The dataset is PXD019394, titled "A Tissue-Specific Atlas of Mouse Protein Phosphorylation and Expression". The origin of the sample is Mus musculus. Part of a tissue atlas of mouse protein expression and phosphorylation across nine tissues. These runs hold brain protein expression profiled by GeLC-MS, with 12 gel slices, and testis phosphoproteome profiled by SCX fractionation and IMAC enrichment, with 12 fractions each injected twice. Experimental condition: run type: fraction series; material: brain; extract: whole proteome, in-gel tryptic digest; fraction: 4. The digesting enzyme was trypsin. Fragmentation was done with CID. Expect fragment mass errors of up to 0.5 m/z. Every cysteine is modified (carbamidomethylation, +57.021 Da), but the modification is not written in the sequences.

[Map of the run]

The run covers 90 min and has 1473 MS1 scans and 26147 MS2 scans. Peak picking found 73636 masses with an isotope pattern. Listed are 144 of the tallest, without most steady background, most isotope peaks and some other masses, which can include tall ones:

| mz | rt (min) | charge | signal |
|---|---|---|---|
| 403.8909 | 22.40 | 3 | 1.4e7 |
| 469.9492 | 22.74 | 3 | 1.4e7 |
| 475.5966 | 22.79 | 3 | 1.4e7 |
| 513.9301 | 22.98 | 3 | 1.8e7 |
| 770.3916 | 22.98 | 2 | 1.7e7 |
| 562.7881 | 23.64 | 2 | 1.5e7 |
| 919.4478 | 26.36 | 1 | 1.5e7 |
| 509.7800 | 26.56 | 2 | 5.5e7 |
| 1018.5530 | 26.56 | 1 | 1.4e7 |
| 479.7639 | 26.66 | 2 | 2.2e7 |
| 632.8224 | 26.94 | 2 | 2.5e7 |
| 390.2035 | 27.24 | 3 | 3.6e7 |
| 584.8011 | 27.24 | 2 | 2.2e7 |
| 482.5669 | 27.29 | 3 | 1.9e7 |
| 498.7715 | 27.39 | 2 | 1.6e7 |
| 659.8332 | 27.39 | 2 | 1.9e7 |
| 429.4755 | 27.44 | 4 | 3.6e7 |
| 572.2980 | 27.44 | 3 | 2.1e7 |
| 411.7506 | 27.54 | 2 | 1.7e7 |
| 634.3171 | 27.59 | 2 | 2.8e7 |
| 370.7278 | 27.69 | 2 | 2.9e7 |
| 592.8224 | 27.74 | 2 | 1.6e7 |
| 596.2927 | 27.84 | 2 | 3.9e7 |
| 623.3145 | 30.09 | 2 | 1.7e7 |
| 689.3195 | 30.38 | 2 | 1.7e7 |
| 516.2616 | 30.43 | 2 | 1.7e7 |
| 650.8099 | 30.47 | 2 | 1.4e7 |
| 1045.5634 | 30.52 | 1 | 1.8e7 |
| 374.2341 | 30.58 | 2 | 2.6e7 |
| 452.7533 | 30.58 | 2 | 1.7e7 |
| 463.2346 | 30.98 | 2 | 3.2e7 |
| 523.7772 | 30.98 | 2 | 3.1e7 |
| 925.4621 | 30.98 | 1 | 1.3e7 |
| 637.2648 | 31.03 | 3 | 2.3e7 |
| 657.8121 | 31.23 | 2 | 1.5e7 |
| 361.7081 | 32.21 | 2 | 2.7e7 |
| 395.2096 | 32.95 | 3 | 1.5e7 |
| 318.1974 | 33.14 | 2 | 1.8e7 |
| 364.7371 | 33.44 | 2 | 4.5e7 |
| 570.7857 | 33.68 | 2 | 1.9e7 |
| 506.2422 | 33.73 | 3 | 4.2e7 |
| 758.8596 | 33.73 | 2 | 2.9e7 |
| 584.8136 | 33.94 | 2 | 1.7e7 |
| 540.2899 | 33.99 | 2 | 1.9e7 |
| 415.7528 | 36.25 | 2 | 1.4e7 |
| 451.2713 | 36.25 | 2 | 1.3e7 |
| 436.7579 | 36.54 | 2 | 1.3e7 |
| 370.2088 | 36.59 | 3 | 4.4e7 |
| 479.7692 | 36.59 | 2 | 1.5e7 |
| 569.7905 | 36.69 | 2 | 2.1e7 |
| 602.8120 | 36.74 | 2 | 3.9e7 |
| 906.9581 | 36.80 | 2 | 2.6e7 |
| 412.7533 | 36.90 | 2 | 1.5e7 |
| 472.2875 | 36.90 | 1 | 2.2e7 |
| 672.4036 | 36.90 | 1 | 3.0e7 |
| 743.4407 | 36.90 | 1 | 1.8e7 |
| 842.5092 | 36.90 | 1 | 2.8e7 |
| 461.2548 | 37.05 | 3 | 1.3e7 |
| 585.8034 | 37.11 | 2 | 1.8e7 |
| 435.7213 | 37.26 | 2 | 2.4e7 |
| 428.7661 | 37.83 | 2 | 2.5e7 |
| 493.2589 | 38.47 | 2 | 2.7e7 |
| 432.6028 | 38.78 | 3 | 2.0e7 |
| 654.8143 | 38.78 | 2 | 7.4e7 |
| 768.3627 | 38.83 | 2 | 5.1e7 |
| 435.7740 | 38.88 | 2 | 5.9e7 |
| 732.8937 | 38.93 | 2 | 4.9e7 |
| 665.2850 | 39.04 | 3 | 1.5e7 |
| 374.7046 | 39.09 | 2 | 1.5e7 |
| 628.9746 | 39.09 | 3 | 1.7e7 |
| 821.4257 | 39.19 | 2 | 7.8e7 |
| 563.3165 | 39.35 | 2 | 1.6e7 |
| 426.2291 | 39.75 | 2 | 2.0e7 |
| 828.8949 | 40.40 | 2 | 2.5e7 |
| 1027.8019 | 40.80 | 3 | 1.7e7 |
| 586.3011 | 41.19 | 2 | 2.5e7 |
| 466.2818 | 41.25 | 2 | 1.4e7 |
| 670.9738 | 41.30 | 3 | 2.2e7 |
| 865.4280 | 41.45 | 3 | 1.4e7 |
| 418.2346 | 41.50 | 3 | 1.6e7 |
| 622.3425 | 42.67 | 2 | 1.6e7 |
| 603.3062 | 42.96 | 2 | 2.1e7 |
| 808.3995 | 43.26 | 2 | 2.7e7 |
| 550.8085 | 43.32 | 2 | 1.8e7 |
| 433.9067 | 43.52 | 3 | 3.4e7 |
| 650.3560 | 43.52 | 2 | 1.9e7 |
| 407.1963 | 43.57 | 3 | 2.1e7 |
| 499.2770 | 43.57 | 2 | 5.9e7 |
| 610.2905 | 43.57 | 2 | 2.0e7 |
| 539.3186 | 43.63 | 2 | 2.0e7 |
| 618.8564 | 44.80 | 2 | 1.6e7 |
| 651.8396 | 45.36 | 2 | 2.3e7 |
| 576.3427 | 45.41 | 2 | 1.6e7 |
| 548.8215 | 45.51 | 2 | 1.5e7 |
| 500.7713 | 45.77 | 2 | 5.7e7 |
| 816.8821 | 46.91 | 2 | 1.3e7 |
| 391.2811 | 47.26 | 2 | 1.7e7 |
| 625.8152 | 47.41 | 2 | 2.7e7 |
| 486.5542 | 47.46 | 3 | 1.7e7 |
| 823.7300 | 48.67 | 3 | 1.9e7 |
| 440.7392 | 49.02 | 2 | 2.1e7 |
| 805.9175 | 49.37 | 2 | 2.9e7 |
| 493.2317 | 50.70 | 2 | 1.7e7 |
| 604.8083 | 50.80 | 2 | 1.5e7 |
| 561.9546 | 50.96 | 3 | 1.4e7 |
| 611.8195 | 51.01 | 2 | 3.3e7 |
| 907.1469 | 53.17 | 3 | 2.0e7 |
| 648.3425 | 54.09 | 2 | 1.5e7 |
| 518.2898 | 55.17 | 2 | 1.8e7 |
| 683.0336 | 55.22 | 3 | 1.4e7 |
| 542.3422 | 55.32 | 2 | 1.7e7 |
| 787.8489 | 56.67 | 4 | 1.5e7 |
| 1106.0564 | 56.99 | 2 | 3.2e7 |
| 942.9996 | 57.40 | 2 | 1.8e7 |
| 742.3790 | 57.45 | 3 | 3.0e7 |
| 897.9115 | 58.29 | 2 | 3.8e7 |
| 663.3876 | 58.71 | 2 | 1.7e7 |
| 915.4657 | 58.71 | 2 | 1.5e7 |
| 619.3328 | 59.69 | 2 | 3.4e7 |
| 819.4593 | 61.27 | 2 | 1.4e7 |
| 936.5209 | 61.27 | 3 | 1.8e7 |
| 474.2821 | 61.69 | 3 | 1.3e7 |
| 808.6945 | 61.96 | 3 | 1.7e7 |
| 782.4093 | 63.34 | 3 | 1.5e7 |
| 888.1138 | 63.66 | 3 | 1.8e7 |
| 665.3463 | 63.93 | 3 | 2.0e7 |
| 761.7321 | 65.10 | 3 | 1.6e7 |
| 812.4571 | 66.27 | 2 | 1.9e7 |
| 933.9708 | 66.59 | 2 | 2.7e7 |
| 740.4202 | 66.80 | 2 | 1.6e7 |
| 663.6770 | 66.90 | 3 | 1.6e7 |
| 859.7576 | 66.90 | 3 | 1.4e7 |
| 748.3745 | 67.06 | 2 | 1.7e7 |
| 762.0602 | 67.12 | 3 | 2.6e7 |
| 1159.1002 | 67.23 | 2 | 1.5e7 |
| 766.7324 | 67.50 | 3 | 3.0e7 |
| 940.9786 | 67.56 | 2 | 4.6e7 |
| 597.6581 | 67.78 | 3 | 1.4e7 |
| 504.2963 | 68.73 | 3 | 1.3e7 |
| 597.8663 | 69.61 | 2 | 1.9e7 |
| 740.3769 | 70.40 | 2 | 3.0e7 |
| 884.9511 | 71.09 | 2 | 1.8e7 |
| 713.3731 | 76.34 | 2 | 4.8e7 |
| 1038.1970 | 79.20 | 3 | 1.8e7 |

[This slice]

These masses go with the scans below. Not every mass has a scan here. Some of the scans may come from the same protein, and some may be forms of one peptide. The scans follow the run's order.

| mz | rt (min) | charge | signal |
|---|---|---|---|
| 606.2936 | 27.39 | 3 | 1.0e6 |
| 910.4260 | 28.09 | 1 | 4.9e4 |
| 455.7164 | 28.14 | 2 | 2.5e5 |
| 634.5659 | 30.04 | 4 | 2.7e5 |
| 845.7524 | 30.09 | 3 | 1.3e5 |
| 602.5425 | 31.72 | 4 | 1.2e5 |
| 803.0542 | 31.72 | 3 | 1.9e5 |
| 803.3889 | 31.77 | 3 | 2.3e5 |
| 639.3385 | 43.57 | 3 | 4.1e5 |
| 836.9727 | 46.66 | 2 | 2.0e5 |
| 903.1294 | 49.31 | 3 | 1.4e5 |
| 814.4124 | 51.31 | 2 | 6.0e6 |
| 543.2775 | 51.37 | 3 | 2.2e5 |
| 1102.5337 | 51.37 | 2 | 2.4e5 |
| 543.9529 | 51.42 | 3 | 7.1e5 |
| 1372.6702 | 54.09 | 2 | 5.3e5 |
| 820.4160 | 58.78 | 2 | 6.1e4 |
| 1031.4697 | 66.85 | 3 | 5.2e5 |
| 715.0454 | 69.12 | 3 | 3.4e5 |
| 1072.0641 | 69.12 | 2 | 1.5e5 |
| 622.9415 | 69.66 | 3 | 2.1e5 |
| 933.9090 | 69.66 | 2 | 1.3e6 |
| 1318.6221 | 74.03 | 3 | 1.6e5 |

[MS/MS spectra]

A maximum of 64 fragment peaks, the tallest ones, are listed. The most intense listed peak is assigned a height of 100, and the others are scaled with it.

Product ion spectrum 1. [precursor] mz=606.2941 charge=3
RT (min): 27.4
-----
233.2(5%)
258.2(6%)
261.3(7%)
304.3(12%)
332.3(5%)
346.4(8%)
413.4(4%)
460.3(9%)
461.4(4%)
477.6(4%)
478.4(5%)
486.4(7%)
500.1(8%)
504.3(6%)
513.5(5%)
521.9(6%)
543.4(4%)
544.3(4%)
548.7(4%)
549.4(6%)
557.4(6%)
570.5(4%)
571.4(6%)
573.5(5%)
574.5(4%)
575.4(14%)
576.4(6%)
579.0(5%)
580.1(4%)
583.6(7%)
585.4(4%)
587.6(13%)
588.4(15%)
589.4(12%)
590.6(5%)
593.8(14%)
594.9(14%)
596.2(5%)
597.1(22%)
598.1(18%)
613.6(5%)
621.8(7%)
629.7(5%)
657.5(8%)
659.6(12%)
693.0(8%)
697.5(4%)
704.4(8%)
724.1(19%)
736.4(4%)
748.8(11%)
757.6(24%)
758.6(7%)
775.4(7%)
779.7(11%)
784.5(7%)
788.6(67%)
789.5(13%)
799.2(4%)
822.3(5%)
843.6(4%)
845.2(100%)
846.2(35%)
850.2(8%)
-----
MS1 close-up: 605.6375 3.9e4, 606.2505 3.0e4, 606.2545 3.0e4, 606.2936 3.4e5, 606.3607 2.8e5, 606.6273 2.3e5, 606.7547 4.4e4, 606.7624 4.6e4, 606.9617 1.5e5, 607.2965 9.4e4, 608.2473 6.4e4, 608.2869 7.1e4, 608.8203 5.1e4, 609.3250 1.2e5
Proposed sequence: KLEEDRAEAAEAAEER
Posterior probability: 0.99
Alternatives: none close
From: Hamartin (Tsc1, Q9EP53)
Fragment annotation:
- y2, 304.3
- y4, 504.3
- y5, 575.4
- y5 13C, 576.4
- b12^2+, 657.5
- y12^2+, 659.6
- y6, 704.4
- y13^2+, 724.1
- b14^2+, 757.6
- y7, 775.4
- y14^2+, 788.6
- y15^2+, 845.2

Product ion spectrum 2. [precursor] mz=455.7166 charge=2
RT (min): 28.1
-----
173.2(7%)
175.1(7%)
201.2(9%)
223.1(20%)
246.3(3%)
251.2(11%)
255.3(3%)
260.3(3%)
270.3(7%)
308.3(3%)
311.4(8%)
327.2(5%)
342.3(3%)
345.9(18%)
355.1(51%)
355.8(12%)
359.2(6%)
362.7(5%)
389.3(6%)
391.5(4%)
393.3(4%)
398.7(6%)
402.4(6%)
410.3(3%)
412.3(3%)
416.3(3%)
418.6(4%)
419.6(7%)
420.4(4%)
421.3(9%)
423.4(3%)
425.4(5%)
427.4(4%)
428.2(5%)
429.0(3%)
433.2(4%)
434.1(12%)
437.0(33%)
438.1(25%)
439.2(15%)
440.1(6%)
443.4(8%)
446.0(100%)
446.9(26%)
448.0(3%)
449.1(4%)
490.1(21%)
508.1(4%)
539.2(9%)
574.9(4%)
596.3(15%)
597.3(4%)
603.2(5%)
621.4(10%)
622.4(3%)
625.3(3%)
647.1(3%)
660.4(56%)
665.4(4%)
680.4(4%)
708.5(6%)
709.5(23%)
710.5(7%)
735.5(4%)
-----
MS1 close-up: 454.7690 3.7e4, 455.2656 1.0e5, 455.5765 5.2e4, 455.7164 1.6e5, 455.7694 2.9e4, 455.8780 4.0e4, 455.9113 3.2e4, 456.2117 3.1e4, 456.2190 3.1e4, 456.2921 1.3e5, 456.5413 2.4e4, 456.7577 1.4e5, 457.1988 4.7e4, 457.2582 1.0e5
Proposed sequence: SYGIDEAR
Posterior probability: 0.98
Alternatives: none close
From: a variant or close relative of Focal adhesion kinase 1 (Ptk2, P34152)
Fragment annotation:
- y1, 175.1
- a2, 223.1
- y2, 246.3
- b2, 251.2
- b3, 308.3
- b4, 421.3
- y4, 490.1
- y6, 660.4
- b6, 665.4

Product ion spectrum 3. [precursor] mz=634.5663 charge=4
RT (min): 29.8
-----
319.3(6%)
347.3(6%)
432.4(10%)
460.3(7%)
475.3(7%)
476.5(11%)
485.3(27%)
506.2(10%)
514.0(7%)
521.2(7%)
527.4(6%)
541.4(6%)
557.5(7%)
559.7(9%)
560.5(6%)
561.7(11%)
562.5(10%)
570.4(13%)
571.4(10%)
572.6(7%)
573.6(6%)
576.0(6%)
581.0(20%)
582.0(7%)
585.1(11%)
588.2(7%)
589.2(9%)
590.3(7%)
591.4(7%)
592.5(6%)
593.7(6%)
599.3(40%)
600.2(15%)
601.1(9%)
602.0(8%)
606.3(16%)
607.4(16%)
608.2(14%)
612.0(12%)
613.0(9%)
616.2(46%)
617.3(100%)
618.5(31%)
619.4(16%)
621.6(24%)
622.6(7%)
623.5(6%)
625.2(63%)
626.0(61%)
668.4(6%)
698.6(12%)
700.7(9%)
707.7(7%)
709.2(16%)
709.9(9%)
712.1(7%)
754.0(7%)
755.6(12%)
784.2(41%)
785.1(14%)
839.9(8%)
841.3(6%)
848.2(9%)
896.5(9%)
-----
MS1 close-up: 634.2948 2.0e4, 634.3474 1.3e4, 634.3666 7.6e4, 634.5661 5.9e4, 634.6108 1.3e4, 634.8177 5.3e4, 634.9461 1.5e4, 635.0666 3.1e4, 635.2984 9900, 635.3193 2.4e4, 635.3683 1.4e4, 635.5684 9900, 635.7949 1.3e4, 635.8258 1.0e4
Proposed sequence: KTHSAASGTQGSSVNPEPLHSSLDK
Posterior probability: 0.90
Alternatives: none close
From: Hamartin (Tsc1, Q9EP53)
Fragment annotation:
- b10^2+, 485.3
- b12^2+, 557.5
- y17^3+, 599.3
- b19^3+, 617.3
- b15-H2O^2+, 698.6
- y13^2+, 712.1
- y14^2+, 755.6
- y15^2+, 784.2
- b9, 841.3
- y16^2+, 848.2
- y8, 896.5

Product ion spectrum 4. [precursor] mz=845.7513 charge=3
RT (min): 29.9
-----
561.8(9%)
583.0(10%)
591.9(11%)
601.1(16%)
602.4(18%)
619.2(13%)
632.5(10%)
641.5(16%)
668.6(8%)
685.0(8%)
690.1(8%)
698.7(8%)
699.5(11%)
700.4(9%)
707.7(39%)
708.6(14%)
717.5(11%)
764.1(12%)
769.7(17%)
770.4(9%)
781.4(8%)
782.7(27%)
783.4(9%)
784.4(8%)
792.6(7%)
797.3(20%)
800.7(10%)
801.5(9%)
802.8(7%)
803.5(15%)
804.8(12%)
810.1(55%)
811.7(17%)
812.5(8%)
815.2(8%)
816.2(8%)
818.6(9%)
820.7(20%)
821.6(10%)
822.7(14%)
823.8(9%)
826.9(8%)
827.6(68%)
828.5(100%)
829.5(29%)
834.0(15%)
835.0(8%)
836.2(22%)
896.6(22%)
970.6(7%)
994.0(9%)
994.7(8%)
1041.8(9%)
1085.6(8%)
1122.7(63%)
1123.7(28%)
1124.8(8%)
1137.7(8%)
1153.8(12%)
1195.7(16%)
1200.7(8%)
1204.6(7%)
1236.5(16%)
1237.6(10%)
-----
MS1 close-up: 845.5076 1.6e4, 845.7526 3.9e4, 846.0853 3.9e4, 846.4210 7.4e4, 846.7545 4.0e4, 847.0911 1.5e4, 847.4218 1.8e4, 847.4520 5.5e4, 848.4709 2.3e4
Proposed sequence: KTHSAASGTQGSSVNPEPLHSSLDK
Posterior probability: 0.90
Alternatives: none close
From: Hamartin (Tsc1, Q9EP53)
Fragment annotation:
- b13^2+, 601.1
- y12^2+, 668.6
- b15^2+, 707.7
- b17^2+, 820.7
- y8, 896.6
- y19^2+, 970.6
- b20^2+, 994.0
- y21^2+, 1041.8
- y10, 1122.7
- y10 13C, 1123.7
- b23^2+, 1137.7
- y23^2+, 1153.8
- b13, 1200.7
- y24^2+, 1204.6
- y11, 1236.5
- y11 13C, 1237.6

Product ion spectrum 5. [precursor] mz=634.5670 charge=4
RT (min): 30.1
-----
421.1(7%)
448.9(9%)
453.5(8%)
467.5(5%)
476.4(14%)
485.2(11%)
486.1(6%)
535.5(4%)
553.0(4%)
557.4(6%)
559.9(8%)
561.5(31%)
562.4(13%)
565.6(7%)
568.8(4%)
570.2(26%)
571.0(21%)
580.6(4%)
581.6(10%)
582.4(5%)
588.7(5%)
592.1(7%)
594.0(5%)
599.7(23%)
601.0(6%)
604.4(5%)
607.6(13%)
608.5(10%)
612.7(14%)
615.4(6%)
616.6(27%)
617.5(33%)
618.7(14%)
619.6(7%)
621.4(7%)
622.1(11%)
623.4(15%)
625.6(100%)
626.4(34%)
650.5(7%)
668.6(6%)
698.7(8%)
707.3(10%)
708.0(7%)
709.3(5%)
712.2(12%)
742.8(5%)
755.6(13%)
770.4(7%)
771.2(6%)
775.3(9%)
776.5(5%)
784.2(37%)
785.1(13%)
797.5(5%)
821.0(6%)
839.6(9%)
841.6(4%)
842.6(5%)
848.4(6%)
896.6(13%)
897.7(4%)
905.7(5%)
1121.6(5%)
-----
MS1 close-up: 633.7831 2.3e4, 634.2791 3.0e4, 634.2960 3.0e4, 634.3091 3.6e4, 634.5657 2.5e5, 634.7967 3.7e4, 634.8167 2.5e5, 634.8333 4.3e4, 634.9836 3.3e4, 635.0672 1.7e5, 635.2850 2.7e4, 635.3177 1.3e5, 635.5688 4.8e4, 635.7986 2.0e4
Same precursor as scan 3 and at about the same time. Shared peaks include scan 3's b10^2+, b12^2+, b19^3+, y8, y13^2+, y14^2+, y15^2+ and y17^3+.
Proposed sequence: KTHSAASGTQGSSVNPEPLHSSLDK
Posterior probability: 0.90
Alternatives: none close
From: Hamartin (Tsc1, Q9EP53)
Fragment annotation:
- y8^2+, 448.9
- b10^2+, 485.2
- b12^2+, 557.4
- y17^3+, 599.7
- b13^2+, 601.0
- b19^3+, 617.5
- b14^2+, 650.5
- b15^2+, 707.3
- y13^2+, 712.2
- y14^2+, 755.6
- y15^2+, 784.2
- b9, 841.6
- y8, 896.6
- y8 13C, 897.7

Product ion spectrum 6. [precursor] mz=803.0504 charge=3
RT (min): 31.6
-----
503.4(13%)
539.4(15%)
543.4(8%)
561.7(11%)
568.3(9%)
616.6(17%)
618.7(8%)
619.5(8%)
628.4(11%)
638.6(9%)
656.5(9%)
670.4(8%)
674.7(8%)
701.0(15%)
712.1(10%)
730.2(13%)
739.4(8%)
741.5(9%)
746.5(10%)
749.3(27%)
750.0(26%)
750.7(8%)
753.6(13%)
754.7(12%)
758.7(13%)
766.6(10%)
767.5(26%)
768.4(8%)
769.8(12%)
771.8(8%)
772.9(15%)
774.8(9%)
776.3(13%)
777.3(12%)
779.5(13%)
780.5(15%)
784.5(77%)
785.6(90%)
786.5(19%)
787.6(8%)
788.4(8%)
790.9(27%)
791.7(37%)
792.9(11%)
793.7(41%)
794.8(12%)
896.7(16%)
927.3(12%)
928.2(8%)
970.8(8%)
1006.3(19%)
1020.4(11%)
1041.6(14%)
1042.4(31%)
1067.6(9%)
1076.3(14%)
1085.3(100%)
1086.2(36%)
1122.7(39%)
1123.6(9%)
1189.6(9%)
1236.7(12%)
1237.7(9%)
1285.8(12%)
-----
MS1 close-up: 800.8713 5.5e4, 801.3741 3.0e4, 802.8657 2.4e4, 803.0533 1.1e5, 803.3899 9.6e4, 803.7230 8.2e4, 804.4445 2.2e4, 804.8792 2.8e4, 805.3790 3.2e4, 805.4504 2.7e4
Against scan 4, the neutral mass is about 128.10 Da lighter. Shared peaks include scan 4's y8, y10, y11, y19^2+ and y21^2+.
Proposed sequence: THSAASGTQGSSVNPEPLHSSLDK
Posterior probability: 0.90
Alternatives: none close
From: Hamartin (Tsc1, Q9EP53)
Fragment annotation:
- y13^2+, 712.1
- y8, 896.7
- y18^2+, 927.3
- y19^2+, 970.8
- y20^2+, 1006.3
- y21^2+, 1041.6
- y22^2+, 1085.3
- y10, 1122.7
- y10 13C, 1123.6
- y11, 1236.7
- y11 13C, 1237.7

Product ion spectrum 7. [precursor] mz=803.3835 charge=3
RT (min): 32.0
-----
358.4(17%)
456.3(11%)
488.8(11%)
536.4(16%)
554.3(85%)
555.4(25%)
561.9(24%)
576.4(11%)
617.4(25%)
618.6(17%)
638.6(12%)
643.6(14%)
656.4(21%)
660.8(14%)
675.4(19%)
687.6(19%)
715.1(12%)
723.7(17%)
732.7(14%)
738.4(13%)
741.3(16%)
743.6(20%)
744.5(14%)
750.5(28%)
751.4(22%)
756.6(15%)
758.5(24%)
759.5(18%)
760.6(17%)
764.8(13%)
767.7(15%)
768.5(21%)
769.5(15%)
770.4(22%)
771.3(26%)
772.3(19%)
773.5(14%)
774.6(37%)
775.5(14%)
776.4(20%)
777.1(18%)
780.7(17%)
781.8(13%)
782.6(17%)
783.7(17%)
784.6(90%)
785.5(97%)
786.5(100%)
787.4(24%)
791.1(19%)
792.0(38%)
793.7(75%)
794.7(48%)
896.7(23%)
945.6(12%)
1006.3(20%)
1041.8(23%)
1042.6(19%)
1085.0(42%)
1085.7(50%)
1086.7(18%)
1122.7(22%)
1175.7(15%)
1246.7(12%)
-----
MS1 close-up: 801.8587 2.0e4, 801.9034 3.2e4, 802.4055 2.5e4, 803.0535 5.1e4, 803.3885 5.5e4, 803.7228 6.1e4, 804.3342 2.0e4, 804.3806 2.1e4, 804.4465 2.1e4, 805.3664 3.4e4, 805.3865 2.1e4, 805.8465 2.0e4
Proposed sequence: THSAASGTQGSSVN(deam)PEPLHSSLDK
Posterior probability: 0.25
Alternatives: THSAASGTQ(deam)GSSVNPEPLHSSLDK, probability 0.20; THSAASGTQGSSVNPEPLHSSLDK picked at isotope +1, probability 0.05
From: Hamartin (Tsc1, Q9EP53), if the peptide is right
Fragment annotation, assuming the first:
- y10^2+, 561.9
- y15^2+, 784.6
- y8, 896.7
- y22^2+, 1085.7
- y10, 1122.7

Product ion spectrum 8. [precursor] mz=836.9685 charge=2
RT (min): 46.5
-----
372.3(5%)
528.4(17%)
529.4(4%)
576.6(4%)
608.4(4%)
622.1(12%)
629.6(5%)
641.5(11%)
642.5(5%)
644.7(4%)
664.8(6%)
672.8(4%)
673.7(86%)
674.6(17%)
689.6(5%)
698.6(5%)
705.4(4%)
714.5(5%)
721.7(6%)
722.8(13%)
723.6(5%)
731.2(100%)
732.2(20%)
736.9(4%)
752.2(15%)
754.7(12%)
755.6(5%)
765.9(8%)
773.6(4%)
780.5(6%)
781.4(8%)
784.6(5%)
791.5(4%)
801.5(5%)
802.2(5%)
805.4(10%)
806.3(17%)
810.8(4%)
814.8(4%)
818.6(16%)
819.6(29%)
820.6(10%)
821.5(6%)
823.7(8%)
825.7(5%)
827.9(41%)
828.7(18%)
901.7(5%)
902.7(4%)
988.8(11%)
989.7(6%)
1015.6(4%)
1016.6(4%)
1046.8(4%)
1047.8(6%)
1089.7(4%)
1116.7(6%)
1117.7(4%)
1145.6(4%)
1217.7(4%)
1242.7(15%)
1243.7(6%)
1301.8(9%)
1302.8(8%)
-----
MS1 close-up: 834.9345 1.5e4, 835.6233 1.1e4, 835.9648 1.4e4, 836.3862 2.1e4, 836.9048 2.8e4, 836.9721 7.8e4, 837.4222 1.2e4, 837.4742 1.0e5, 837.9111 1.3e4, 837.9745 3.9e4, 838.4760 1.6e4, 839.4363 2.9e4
Proposed sequence: LVN(deam)GATQSFIIRPQK
Posterior probability: 0.95
Alternatives: none close
From: Focal adhesion kinase 1 (Ptk2, P34152)
Fragment annotation:
- y3, 372.3
- y4, 528.4
- y5, 641.5
- y5 13C, 642.5
- y12^2+, 673.7
- y13^2+, 731.2
- y6, 754.7
- y6 13C, 755.6
- y14^2+, 780.5
- p-H2O^2+, 827.9
- y7, 901.7
- y8, 988.8
- y8 13C, 989.7
- b10-NH3, 1015.6
- y9, 1116.7
- b11, 1145.6
- y10, 1217.7
- b12, 1301.8
- b12 13C, 1302.8

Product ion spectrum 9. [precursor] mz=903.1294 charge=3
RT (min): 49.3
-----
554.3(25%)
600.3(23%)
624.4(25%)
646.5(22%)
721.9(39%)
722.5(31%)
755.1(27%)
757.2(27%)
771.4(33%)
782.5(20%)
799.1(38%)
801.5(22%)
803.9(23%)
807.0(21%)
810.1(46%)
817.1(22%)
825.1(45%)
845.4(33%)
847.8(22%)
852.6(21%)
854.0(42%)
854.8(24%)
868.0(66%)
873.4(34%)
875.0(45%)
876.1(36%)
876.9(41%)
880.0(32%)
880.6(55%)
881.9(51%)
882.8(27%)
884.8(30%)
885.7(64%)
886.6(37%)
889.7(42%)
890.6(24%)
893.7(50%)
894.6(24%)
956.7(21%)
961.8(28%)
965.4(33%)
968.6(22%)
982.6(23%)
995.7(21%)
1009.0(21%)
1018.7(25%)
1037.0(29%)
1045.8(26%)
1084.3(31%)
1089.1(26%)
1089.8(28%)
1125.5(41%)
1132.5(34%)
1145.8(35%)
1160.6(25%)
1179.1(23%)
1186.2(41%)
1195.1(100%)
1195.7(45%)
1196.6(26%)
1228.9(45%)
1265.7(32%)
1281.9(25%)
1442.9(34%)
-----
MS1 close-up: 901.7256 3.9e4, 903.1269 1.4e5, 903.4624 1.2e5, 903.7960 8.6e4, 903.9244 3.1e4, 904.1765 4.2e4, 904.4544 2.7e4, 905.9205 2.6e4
Proposed sequence: KGDGLQIPAADGAAPANAAGSANASLVN(deam)GK
Posterior probability: 0.50
Alternatives: KGDGLQIPAADGAAPANAAGSAN(deam)ASLVNGK, probability 0.20
Localization is not certain.
From: Calcium-transporting ATPase (Atp2b2, D5L240), if the peptide is right
Fragment annotation, assuming the first:
- y16^2+, 721.9
- b18^2+, 810.1
- b19^2+, 845.4
- a9, 852.6
- b9, 880.6
- y10, 961.8
- y11, 1018.7
- b24^2+, 1045.8
- b25^2+, 1089.1
- b26^2+, 1145.8
- y13, 1160.6
- b27^2+, 1195.1
- b14, 1265.7
- y16, 1442.9

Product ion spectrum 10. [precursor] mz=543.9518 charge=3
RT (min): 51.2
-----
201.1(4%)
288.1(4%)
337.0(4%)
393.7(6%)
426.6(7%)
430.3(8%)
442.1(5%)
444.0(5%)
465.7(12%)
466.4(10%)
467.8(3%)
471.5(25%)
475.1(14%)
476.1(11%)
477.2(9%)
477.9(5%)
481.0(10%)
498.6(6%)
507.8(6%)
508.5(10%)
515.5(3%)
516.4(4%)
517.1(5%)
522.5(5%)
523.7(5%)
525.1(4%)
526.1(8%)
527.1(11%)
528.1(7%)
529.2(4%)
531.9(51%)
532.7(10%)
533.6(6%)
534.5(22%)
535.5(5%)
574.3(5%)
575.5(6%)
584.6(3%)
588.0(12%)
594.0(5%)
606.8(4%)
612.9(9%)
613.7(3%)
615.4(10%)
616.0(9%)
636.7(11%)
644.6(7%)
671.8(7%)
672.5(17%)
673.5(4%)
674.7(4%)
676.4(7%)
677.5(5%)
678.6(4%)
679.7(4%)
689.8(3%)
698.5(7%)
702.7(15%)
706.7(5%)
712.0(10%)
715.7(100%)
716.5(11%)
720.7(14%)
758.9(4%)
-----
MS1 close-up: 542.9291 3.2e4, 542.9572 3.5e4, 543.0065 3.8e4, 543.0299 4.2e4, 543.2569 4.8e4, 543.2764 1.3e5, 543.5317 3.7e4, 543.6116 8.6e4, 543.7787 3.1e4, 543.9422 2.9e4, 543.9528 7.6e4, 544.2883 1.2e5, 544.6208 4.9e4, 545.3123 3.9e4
Proposed sequence: TSPIEGLSGNPADLEK picked at isotope +2
Posterior probability: 0.55
Alternatives: AESLQQEVEALKER, probability 0.05
More than one sequence is compatible with the scan.
From: Plasma membrane calcium-transporting ATPase 4 (Atp2b4, Q6Q477), if the peptide is right
Fragment annotation, assuming the first:
- y9^2+, 465.7
- y12^2+, 615.4
- b7, 698.5
- y14^2+, 720.7

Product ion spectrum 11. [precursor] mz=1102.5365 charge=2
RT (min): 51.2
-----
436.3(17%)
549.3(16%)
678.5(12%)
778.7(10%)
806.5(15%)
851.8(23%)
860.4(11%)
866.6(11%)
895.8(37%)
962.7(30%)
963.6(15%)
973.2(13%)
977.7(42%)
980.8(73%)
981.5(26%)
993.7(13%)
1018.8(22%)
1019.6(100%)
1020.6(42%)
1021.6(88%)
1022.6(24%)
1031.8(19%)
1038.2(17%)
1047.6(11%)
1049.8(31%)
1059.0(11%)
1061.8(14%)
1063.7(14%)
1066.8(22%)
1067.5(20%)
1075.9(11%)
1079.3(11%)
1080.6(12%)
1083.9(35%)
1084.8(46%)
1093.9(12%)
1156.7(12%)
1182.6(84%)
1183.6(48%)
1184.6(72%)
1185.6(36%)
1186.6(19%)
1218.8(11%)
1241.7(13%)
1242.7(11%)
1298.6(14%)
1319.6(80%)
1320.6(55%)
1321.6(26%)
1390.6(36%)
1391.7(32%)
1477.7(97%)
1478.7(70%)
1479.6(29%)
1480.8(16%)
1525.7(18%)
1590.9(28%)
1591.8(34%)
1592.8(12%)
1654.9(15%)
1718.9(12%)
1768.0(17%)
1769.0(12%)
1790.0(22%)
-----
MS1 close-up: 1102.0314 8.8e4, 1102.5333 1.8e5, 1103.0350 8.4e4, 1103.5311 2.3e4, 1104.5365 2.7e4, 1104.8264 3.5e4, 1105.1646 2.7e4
Proposed sequence: GADAVAQISAHYGGVQEICTR picked at isotope +1
Posterior probability: 0.99
Alternatives: none close
From: Plasma membrane calcium-transporting ATPase 4 (Atp2b4, Q6Q477)
Fragment annotation:
- y3, 436.3
- y4, 549.3
- y5, 678.5
- y6, 806.5
- b10-H2O, 866.6
- y16^2+, 895.8
- y8, 962.7
- y8 13C, 963.6
- y18^2+, 980.8
- y9, 1019.6
- y9 13C, 1020.6
- b11, 1021.6
- b11 13C, 1022.6
- y19^2+, 1038.2
- y10, 1182.6
- y10 13C, 1183.6
- b12, 1184.6
- b12 13C, 1185.6
- b13, 1241.7
- b13 13C, 1242.7
- b14, 1298.6
- y11, 1319.6
- y11 13C, 1320.6
- y12, 1390.6
- y12 13C, 1391.7
- y13, 1477.7
- y13 13C, 1478.7
- b16, 1525.7
- y14, 1590.9
- y14 13C, 1591.8
- b17, 1654.9
- y15, 1718.9
- b18, 1768.0
- b18 13C, 1769.0
- y16, 1790.0

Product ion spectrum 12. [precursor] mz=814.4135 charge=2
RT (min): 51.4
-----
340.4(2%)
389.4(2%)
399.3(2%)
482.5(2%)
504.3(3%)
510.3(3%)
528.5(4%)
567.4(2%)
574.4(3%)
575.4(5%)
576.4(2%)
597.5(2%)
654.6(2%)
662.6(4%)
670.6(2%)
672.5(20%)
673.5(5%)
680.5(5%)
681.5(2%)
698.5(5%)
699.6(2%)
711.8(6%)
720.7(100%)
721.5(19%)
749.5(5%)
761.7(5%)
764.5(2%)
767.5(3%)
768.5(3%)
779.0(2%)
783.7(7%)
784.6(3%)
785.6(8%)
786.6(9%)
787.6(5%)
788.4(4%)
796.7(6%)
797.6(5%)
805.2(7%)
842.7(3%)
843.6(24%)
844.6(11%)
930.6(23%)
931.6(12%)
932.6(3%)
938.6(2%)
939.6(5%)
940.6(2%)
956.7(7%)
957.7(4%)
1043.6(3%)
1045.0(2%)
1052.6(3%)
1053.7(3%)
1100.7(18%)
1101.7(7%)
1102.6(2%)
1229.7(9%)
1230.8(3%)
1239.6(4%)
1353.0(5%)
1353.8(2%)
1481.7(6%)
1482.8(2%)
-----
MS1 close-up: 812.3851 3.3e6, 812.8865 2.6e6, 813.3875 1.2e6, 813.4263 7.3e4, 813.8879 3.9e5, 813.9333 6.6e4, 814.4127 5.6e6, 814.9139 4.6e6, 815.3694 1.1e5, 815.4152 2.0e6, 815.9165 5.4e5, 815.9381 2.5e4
Proposed sequence: TSPIEGLSGNPADLEK
Posterior probability: 0.99
Alternatives: none close
From: Plasma membrane calcium-transporting ATPase 4 (Atp2b4, Q6Q477)
Fragment annotation:
- y3, 389.4
- y4, 504.3
- b5-H2O, 510.3
- b5, 528.5
- b6-H2O, 567.4
- y5, 575.4
- y5 13C, 576.4
- y6, 672.5
- y6 13C, 673.5
- b7-H2O, 680.5
- b7, 698.5
- b7 13C, 699.6
- y14^2+, 720.7
- b8-H2O, 767.5
- b8, 785.6
- y7, 786.6
- y7 13C, 787.6
- b9, 842.7
- y8, 843.6
- y8 13C, 844.6
- y9, 930.6
- y9 13C, 931.6
- b10-H2O, 938.6
- b10-NH3, 939.6
- b10-NH3 13C, 940.6
- b10, 956.7
- b10 13C, 957.7
- y10, 1043.6
- b11, 1053.7
- y11, 1100.7
- y11 13C, 1101.7
- y12, 1229.7
- y12 13C, 1230.8
- b13, 1239.6
- b15, 1481.7
- b15 13C, 1482.8

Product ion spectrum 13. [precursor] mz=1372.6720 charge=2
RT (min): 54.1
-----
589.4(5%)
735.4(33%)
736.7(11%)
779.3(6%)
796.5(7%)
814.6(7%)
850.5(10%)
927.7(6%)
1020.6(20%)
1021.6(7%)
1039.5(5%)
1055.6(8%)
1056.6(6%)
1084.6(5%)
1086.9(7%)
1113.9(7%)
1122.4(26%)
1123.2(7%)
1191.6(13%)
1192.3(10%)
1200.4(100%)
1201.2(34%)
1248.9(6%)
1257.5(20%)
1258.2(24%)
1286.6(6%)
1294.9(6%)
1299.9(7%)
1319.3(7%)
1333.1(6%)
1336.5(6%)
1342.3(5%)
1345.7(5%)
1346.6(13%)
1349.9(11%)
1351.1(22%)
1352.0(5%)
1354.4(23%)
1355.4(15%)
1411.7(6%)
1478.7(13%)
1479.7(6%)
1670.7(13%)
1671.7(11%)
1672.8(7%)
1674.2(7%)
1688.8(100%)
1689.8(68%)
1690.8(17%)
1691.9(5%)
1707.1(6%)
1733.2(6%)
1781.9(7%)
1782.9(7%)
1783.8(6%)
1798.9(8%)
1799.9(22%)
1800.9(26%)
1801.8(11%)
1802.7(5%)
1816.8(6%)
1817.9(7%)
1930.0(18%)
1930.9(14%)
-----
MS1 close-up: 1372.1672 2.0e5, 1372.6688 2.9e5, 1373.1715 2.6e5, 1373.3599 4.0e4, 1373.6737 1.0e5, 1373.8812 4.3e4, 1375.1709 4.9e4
Proposed sequence: TQDGVALEIQPLNSQEGLDSEDKEK picked at isotope +1
Posterior probability: 0.75
Alternatives: TQDGVALEIQ(deam)PLNSQEGLDSEDKEK, probability 0.15; TQDGVALEIQPLN(deam)SQEGLDSEDKEK, probability 0.05
The extra dalton could be deamidation or an isotope peak.
From: Plasma membrane calcium-transporting ATPase 4 (Atp2b4, Q6Q477)
Fragment annotation, assuming the first:
- y6, 735.4
- b8, 814.6
- y7, 850.5
- b9, 927.7
- y9, 1020.6
- y9 13C, 1021.6
- b10, 1055.6
- b10 13C, 1056.6
- y20^2+, 1122.4
- y22^2+, 1200.4
- y12-H2O, 1346.6
- y13, 1478.7
- y13 13C, 1479.7
- y15-H2O, 1670.7
- y15-H2O 13C, 1671.7
- y15, 1688.8
- y15 13C, 1689.8
- y16-H2O, 1798.9
- y16-NH3, 1799.9
- y16-NH3 13C, 1800.9
- y16, 1816.8
- y16 13C, 1817.9
- y17, 1930.0
- y17 13C, 1930.9

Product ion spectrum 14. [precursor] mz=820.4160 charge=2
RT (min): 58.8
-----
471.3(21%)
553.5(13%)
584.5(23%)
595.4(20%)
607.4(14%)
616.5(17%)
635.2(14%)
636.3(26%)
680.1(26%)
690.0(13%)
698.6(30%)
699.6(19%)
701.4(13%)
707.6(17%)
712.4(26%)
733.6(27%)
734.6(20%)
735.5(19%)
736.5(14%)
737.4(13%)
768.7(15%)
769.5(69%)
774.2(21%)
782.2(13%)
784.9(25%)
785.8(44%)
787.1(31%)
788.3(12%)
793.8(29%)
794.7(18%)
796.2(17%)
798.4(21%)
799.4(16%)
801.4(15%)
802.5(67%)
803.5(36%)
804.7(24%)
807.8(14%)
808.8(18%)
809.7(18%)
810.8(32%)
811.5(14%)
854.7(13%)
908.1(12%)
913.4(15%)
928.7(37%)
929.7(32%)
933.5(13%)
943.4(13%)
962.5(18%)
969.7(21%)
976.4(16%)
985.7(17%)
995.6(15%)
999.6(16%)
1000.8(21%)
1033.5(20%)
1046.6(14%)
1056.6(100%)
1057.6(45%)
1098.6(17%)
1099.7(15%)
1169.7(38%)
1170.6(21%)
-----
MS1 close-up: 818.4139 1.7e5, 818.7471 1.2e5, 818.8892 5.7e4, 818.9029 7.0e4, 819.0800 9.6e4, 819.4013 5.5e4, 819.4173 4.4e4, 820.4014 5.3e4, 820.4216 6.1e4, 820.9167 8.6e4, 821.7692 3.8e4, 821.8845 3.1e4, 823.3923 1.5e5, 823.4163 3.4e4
Proposed sequence: IEEVIGAGEFGEVYK
Posterior probability: 0.99
Alternatives: none close
From: Ephrin type-B receptor 1 (Ephb1, Q8CBF3)
Fragment annotation:
- b4, 471.3
- b5, 584.5
- y5, 595.4
- b7, 712.4
- b8, 769.5
- p-H2O^2+, 811.5
- y8, 928.7
- y9, 999.6
- y10, 1056.6
- y10 13C, 1057.6
- y11, 1169.7
- y11 13C, 1170.6

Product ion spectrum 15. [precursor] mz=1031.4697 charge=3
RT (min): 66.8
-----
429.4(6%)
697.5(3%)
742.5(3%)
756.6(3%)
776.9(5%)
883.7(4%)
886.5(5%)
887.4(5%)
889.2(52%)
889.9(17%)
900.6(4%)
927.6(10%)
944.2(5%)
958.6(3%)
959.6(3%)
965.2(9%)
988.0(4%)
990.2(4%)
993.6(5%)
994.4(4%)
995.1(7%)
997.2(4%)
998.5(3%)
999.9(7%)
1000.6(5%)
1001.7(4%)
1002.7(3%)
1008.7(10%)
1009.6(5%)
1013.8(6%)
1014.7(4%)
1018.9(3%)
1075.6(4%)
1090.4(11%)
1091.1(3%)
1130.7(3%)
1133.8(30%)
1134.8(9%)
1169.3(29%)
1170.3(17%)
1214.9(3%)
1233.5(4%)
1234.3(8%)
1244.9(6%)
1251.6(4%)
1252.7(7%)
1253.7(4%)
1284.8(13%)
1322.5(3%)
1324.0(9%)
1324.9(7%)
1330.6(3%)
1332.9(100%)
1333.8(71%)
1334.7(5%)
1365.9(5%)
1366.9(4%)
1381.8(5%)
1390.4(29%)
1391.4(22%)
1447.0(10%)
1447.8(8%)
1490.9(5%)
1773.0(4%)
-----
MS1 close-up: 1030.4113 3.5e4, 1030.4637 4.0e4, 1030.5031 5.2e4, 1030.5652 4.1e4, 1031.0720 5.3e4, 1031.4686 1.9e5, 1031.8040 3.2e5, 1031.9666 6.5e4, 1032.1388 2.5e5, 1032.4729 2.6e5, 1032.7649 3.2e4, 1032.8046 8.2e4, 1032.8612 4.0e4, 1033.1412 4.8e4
Proposed sequence: ISLDPTEASYEDGYSVSHQLSACFPYR
Posterior probability: 0.99
Alternatives: none close
From: Hamartin (Tsc1, Q9EP53)
Fragment annotation:
- b4, 429.4
- y5, 742.5
- y23^3+, 889.2
- y24^3+, 927.6
- y16^2+, 944.2
- y25^3+, 965.2
- y17^2+, 1008.7
- y18^2+, 1090.4
- y19^2+, 1133.8
- y20^2+, 1169.3
- y21^2+, 1233.5
- y23-H2O^2+ or y23-NH3^2+, 1324.0
- y23^2+, 1332.9
- y24^2+, 1390.4
- y25^2+, 1447.0

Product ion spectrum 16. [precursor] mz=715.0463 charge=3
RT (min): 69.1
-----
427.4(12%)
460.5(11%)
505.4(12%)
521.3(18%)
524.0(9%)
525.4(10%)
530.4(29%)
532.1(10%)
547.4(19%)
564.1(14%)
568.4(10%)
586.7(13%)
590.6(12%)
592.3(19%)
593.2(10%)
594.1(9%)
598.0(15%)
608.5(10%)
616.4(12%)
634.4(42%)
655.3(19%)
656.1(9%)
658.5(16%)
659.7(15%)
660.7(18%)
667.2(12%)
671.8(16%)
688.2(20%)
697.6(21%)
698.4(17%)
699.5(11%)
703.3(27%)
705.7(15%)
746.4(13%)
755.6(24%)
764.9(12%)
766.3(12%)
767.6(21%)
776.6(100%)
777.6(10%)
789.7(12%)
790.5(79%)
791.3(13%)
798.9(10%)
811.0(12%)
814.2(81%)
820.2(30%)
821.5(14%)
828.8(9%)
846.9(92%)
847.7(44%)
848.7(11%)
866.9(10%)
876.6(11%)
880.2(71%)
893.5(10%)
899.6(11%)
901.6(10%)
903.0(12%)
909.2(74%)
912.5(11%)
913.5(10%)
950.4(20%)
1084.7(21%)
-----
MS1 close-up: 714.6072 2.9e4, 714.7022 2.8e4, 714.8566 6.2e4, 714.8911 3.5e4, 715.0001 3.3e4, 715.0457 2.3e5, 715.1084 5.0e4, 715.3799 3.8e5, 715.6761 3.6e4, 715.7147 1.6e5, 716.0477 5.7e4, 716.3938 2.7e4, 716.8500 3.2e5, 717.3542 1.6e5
Proposed sequence: LMLFSPPGQLPQSLSSPSTR
Posterior probability: 0.90
Alternatives: none close
From: Hamartin (Tsc1, Q9EP53)
Fragment annotation:
- y4, 460.5
- b4, 505.4
- y10^2+ or y5-NH3, 530.4
- y5, 547.4
- b5, 592.3
- y6-H2O, 616.4
- y6, 634.4
- b14^2+, 755.6
- y15^2+, 776.6
- y16^2+, 820.2
- y17^2+, 893.5
- y18^2+, 950.4
- b10, 1084.7

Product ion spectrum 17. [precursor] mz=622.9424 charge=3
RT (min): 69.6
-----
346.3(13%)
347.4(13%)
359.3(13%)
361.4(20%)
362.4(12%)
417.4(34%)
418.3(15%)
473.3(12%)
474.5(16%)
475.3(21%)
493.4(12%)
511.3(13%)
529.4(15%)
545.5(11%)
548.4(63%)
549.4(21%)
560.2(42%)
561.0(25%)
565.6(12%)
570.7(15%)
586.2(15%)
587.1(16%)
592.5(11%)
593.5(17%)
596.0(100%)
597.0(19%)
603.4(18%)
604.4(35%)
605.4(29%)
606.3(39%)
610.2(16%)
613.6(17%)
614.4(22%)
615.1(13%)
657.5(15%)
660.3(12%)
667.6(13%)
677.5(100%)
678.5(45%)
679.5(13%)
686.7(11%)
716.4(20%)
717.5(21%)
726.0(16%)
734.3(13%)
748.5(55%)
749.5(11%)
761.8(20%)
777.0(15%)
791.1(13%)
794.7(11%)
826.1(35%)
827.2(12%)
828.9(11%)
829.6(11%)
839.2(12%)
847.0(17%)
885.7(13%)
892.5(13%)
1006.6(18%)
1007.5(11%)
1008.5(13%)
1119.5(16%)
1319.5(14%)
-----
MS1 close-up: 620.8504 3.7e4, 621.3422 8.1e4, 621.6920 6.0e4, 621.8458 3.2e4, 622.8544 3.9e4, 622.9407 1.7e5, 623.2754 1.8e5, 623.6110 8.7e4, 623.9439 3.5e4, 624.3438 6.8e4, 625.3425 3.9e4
Proposed sequence: DTEGMDEIDLAEMELR
Posterior probability: 0.99
Alternatives: none close
From: Plasma membrane calcium-transporting ATPase 4 (Atp2b4, Q6Q477)
Fragment annotation:
- b3, 346.3
- y3, 417.4
- y9^2+, 545.5
- y4, 548.4
- y4 13C, 549.4
- b10^2+, 560.2
- b11^2+, 596.0
- y10^2+, 610.2
- b12^2+ or y5-NH3, 660.3
- y11^2+, 667.6
- y5, 677.5
- y5 13C, 678.5
- b13^2+, 726.0
- y6, 748.5
- y6 13C, 749.5
- y14^2+, 826.1
- b15^2+, 847.0
- b9, 1006.6
- b9 13C, 1007.5
- b10, 1119.5
- b12, 1319.5

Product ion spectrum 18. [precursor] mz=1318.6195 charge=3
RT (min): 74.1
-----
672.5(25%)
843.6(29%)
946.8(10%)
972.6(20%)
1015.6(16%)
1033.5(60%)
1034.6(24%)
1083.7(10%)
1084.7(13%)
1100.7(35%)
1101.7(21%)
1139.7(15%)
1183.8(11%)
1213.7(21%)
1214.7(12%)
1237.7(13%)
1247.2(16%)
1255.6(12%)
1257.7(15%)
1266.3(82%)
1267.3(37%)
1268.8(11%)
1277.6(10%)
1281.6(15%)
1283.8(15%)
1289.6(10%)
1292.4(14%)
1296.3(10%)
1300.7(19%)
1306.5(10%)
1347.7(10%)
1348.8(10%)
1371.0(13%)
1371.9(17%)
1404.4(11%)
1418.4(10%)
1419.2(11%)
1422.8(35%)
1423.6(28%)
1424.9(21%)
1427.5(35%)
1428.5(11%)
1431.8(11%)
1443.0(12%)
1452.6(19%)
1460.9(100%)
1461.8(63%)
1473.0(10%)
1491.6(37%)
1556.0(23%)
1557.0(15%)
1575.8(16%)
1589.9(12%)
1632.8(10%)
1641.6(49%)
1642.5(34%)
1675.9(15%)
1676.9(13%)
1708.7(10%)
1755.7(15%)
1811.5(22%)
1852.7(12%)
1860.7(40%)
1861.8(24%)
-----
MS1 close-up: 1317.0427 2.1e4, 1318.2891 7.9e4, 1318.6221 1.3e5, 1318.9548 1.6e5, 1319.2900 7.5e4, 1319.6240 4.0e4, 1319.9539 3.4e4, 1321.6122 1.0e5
Proposed sequence: SSIHTFMTQPEYPADDELSQSFLDIQ(deam)EGNPELVSK
Posterior probability: 0.30
Alternatives: SSIHTFMTQPEYPADDELSQSFLDIQEGNPELVSK picked at isotope +1, probability 0.25; SSIHTFMTQPEYPADDELSQ(deam)SFLDIQEGNPELVSK, probability 0.15
From: Plasma membrane calcium-transporting ATPase 4 (Atp2b4, Q6Q477), if the peptide is right
Fragment annotation, assuming the first:
- y6, 672.5
- y8, 843.6
- y17^2+, 946.8
- y9, 972.6
- b9-H2O, 1015.6
- b9, 1033.5
- b9 13C, 1034.6
- y10-NH3, 1084.7
- b20^2+, 1139.7
- y11, 1214.7
- y23-H2O^2+, 1257.7
- b24^2+, 1371.0
- b25-H2O^2+, 1418.4
- b12, 1422.8
- b12 13C, 1423.6
- b25^2+, 1427.5
- b26^2+, 1491.6
- y28^2+ or b28-H2O^2+, 1575.8
- y14, 1589.9
- y29^2+, 1641.6
- b32^2+, 1811.5

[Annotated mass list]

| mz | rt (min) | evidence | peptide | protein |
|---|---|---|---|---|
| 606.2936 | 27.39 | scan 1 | KLEEDRAEAAEAAEER | Tsc1 |
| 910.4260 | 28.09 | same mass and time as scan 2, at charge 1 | SYGIDEAR | a variant or close relative of Ptk2 |
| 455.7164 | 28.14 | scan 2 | SYGIDEAR | a variant or close relative of Ptk2 |
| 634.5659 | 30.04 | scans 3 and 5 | KTHSAASGTQGSSVNPEPLHSSLDK | Tsc1 |
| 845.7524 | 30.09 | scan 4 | KTHSAASGTQGSSVNPEPLHSSLDK | Tsc1 |
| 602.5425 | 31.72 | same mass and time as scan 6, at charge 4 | THSAASGTQGSSVNPEPLHSSLDK | Tsc1 |
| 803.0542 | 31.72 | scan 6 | THSAASGTQGSSVNPEPLHSSLDK | Tsc1 |
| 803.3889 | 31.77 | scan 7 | THSAASGTQGSSVN(deam)PEPLHSSLDK (only a guess) | Tsc1, if the peptide is right |
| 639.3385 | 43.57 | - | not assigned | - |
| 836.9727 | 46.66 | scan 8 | LVN(deam)GATQSFIIRPQK | Ptk2 |
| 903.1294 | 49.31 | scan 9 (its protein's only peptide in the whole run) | KGDGLQIPAADGAAPANAAGSANASLVN(deam)GK (only a guess) | Atp2b2, if the peptide is right (rests on one peptide) |
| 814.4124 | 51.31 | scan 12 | TSPIEGLSGNPADLEK | Atp2b4 |
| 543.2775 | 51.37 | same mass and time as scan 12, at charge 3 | TSPIEGLSGNPADLEK | Atp2b4 |
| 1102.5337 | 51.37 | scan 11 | GADAVAQISAHYGGVQEICTR picked at isotope +1 | Atp2b4 |
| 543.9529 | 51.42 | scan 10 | TSPIEGLSGNPADLEK picked at isotope +2 (uncertain) | Atp2b4, if the peptide is right |
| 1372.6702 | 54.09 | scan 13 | TQDGVALEIQPLNSQEGLDSEDKEK picked at isotope +1 (uncertain) | Atp2b4 |
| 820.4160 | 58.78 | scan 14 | IEEVIGAGEFGEVYK | Ephb1 |
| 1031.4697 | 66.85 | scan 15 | ISLDPTEASYEDGYSVSHQLSACFPYR | Tsc1 |
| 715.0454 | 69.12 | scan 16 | LMLFSPPGQLPQSLSSPSTR | Tsc1 |
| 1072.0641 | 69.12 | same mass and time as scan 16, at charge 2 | LMLFSPPGQLPQSLSSPSTR | Tsc1 |
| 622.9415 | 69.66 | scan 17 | DTEGMDEIDLAEMELR | Atp2b4 |
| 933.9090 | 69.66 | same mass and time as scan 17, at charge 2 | DTEGMDEIDLAEMELR | Atp2b4 |
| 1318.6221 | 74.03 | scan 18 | SSIHTFMTQPEYPADDELSQSFLDIQ(deam)EGNPELVSK (only a guess) | Atp2b4, if the peptide is right |

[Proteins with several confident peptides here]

- Scans 1, 3, 4, 5, 6, 15 and 16: 5 peptides of Hamartin (Tsc1, Q9EP53). These scans cover residues 262-288, 317-336, 515-539 and 974-989 of its 1161 residues. Scan 7 may belong here too.
- Scans 2 and 8: 2 peptides of Focal adhesion kinase 1 (Ptk2, P34152) or of its close relatives.
- Scans 11, 12, 13 and 17: 4 peptides of Plasma membrane calcium-transporting ATPase 4 (Atp2b4, Q6Q477). These scans cover residues 37-57, 60-75, 316-340 and 1073-1088 of its 1205 residues. Scans 10 and 18 may belong here too.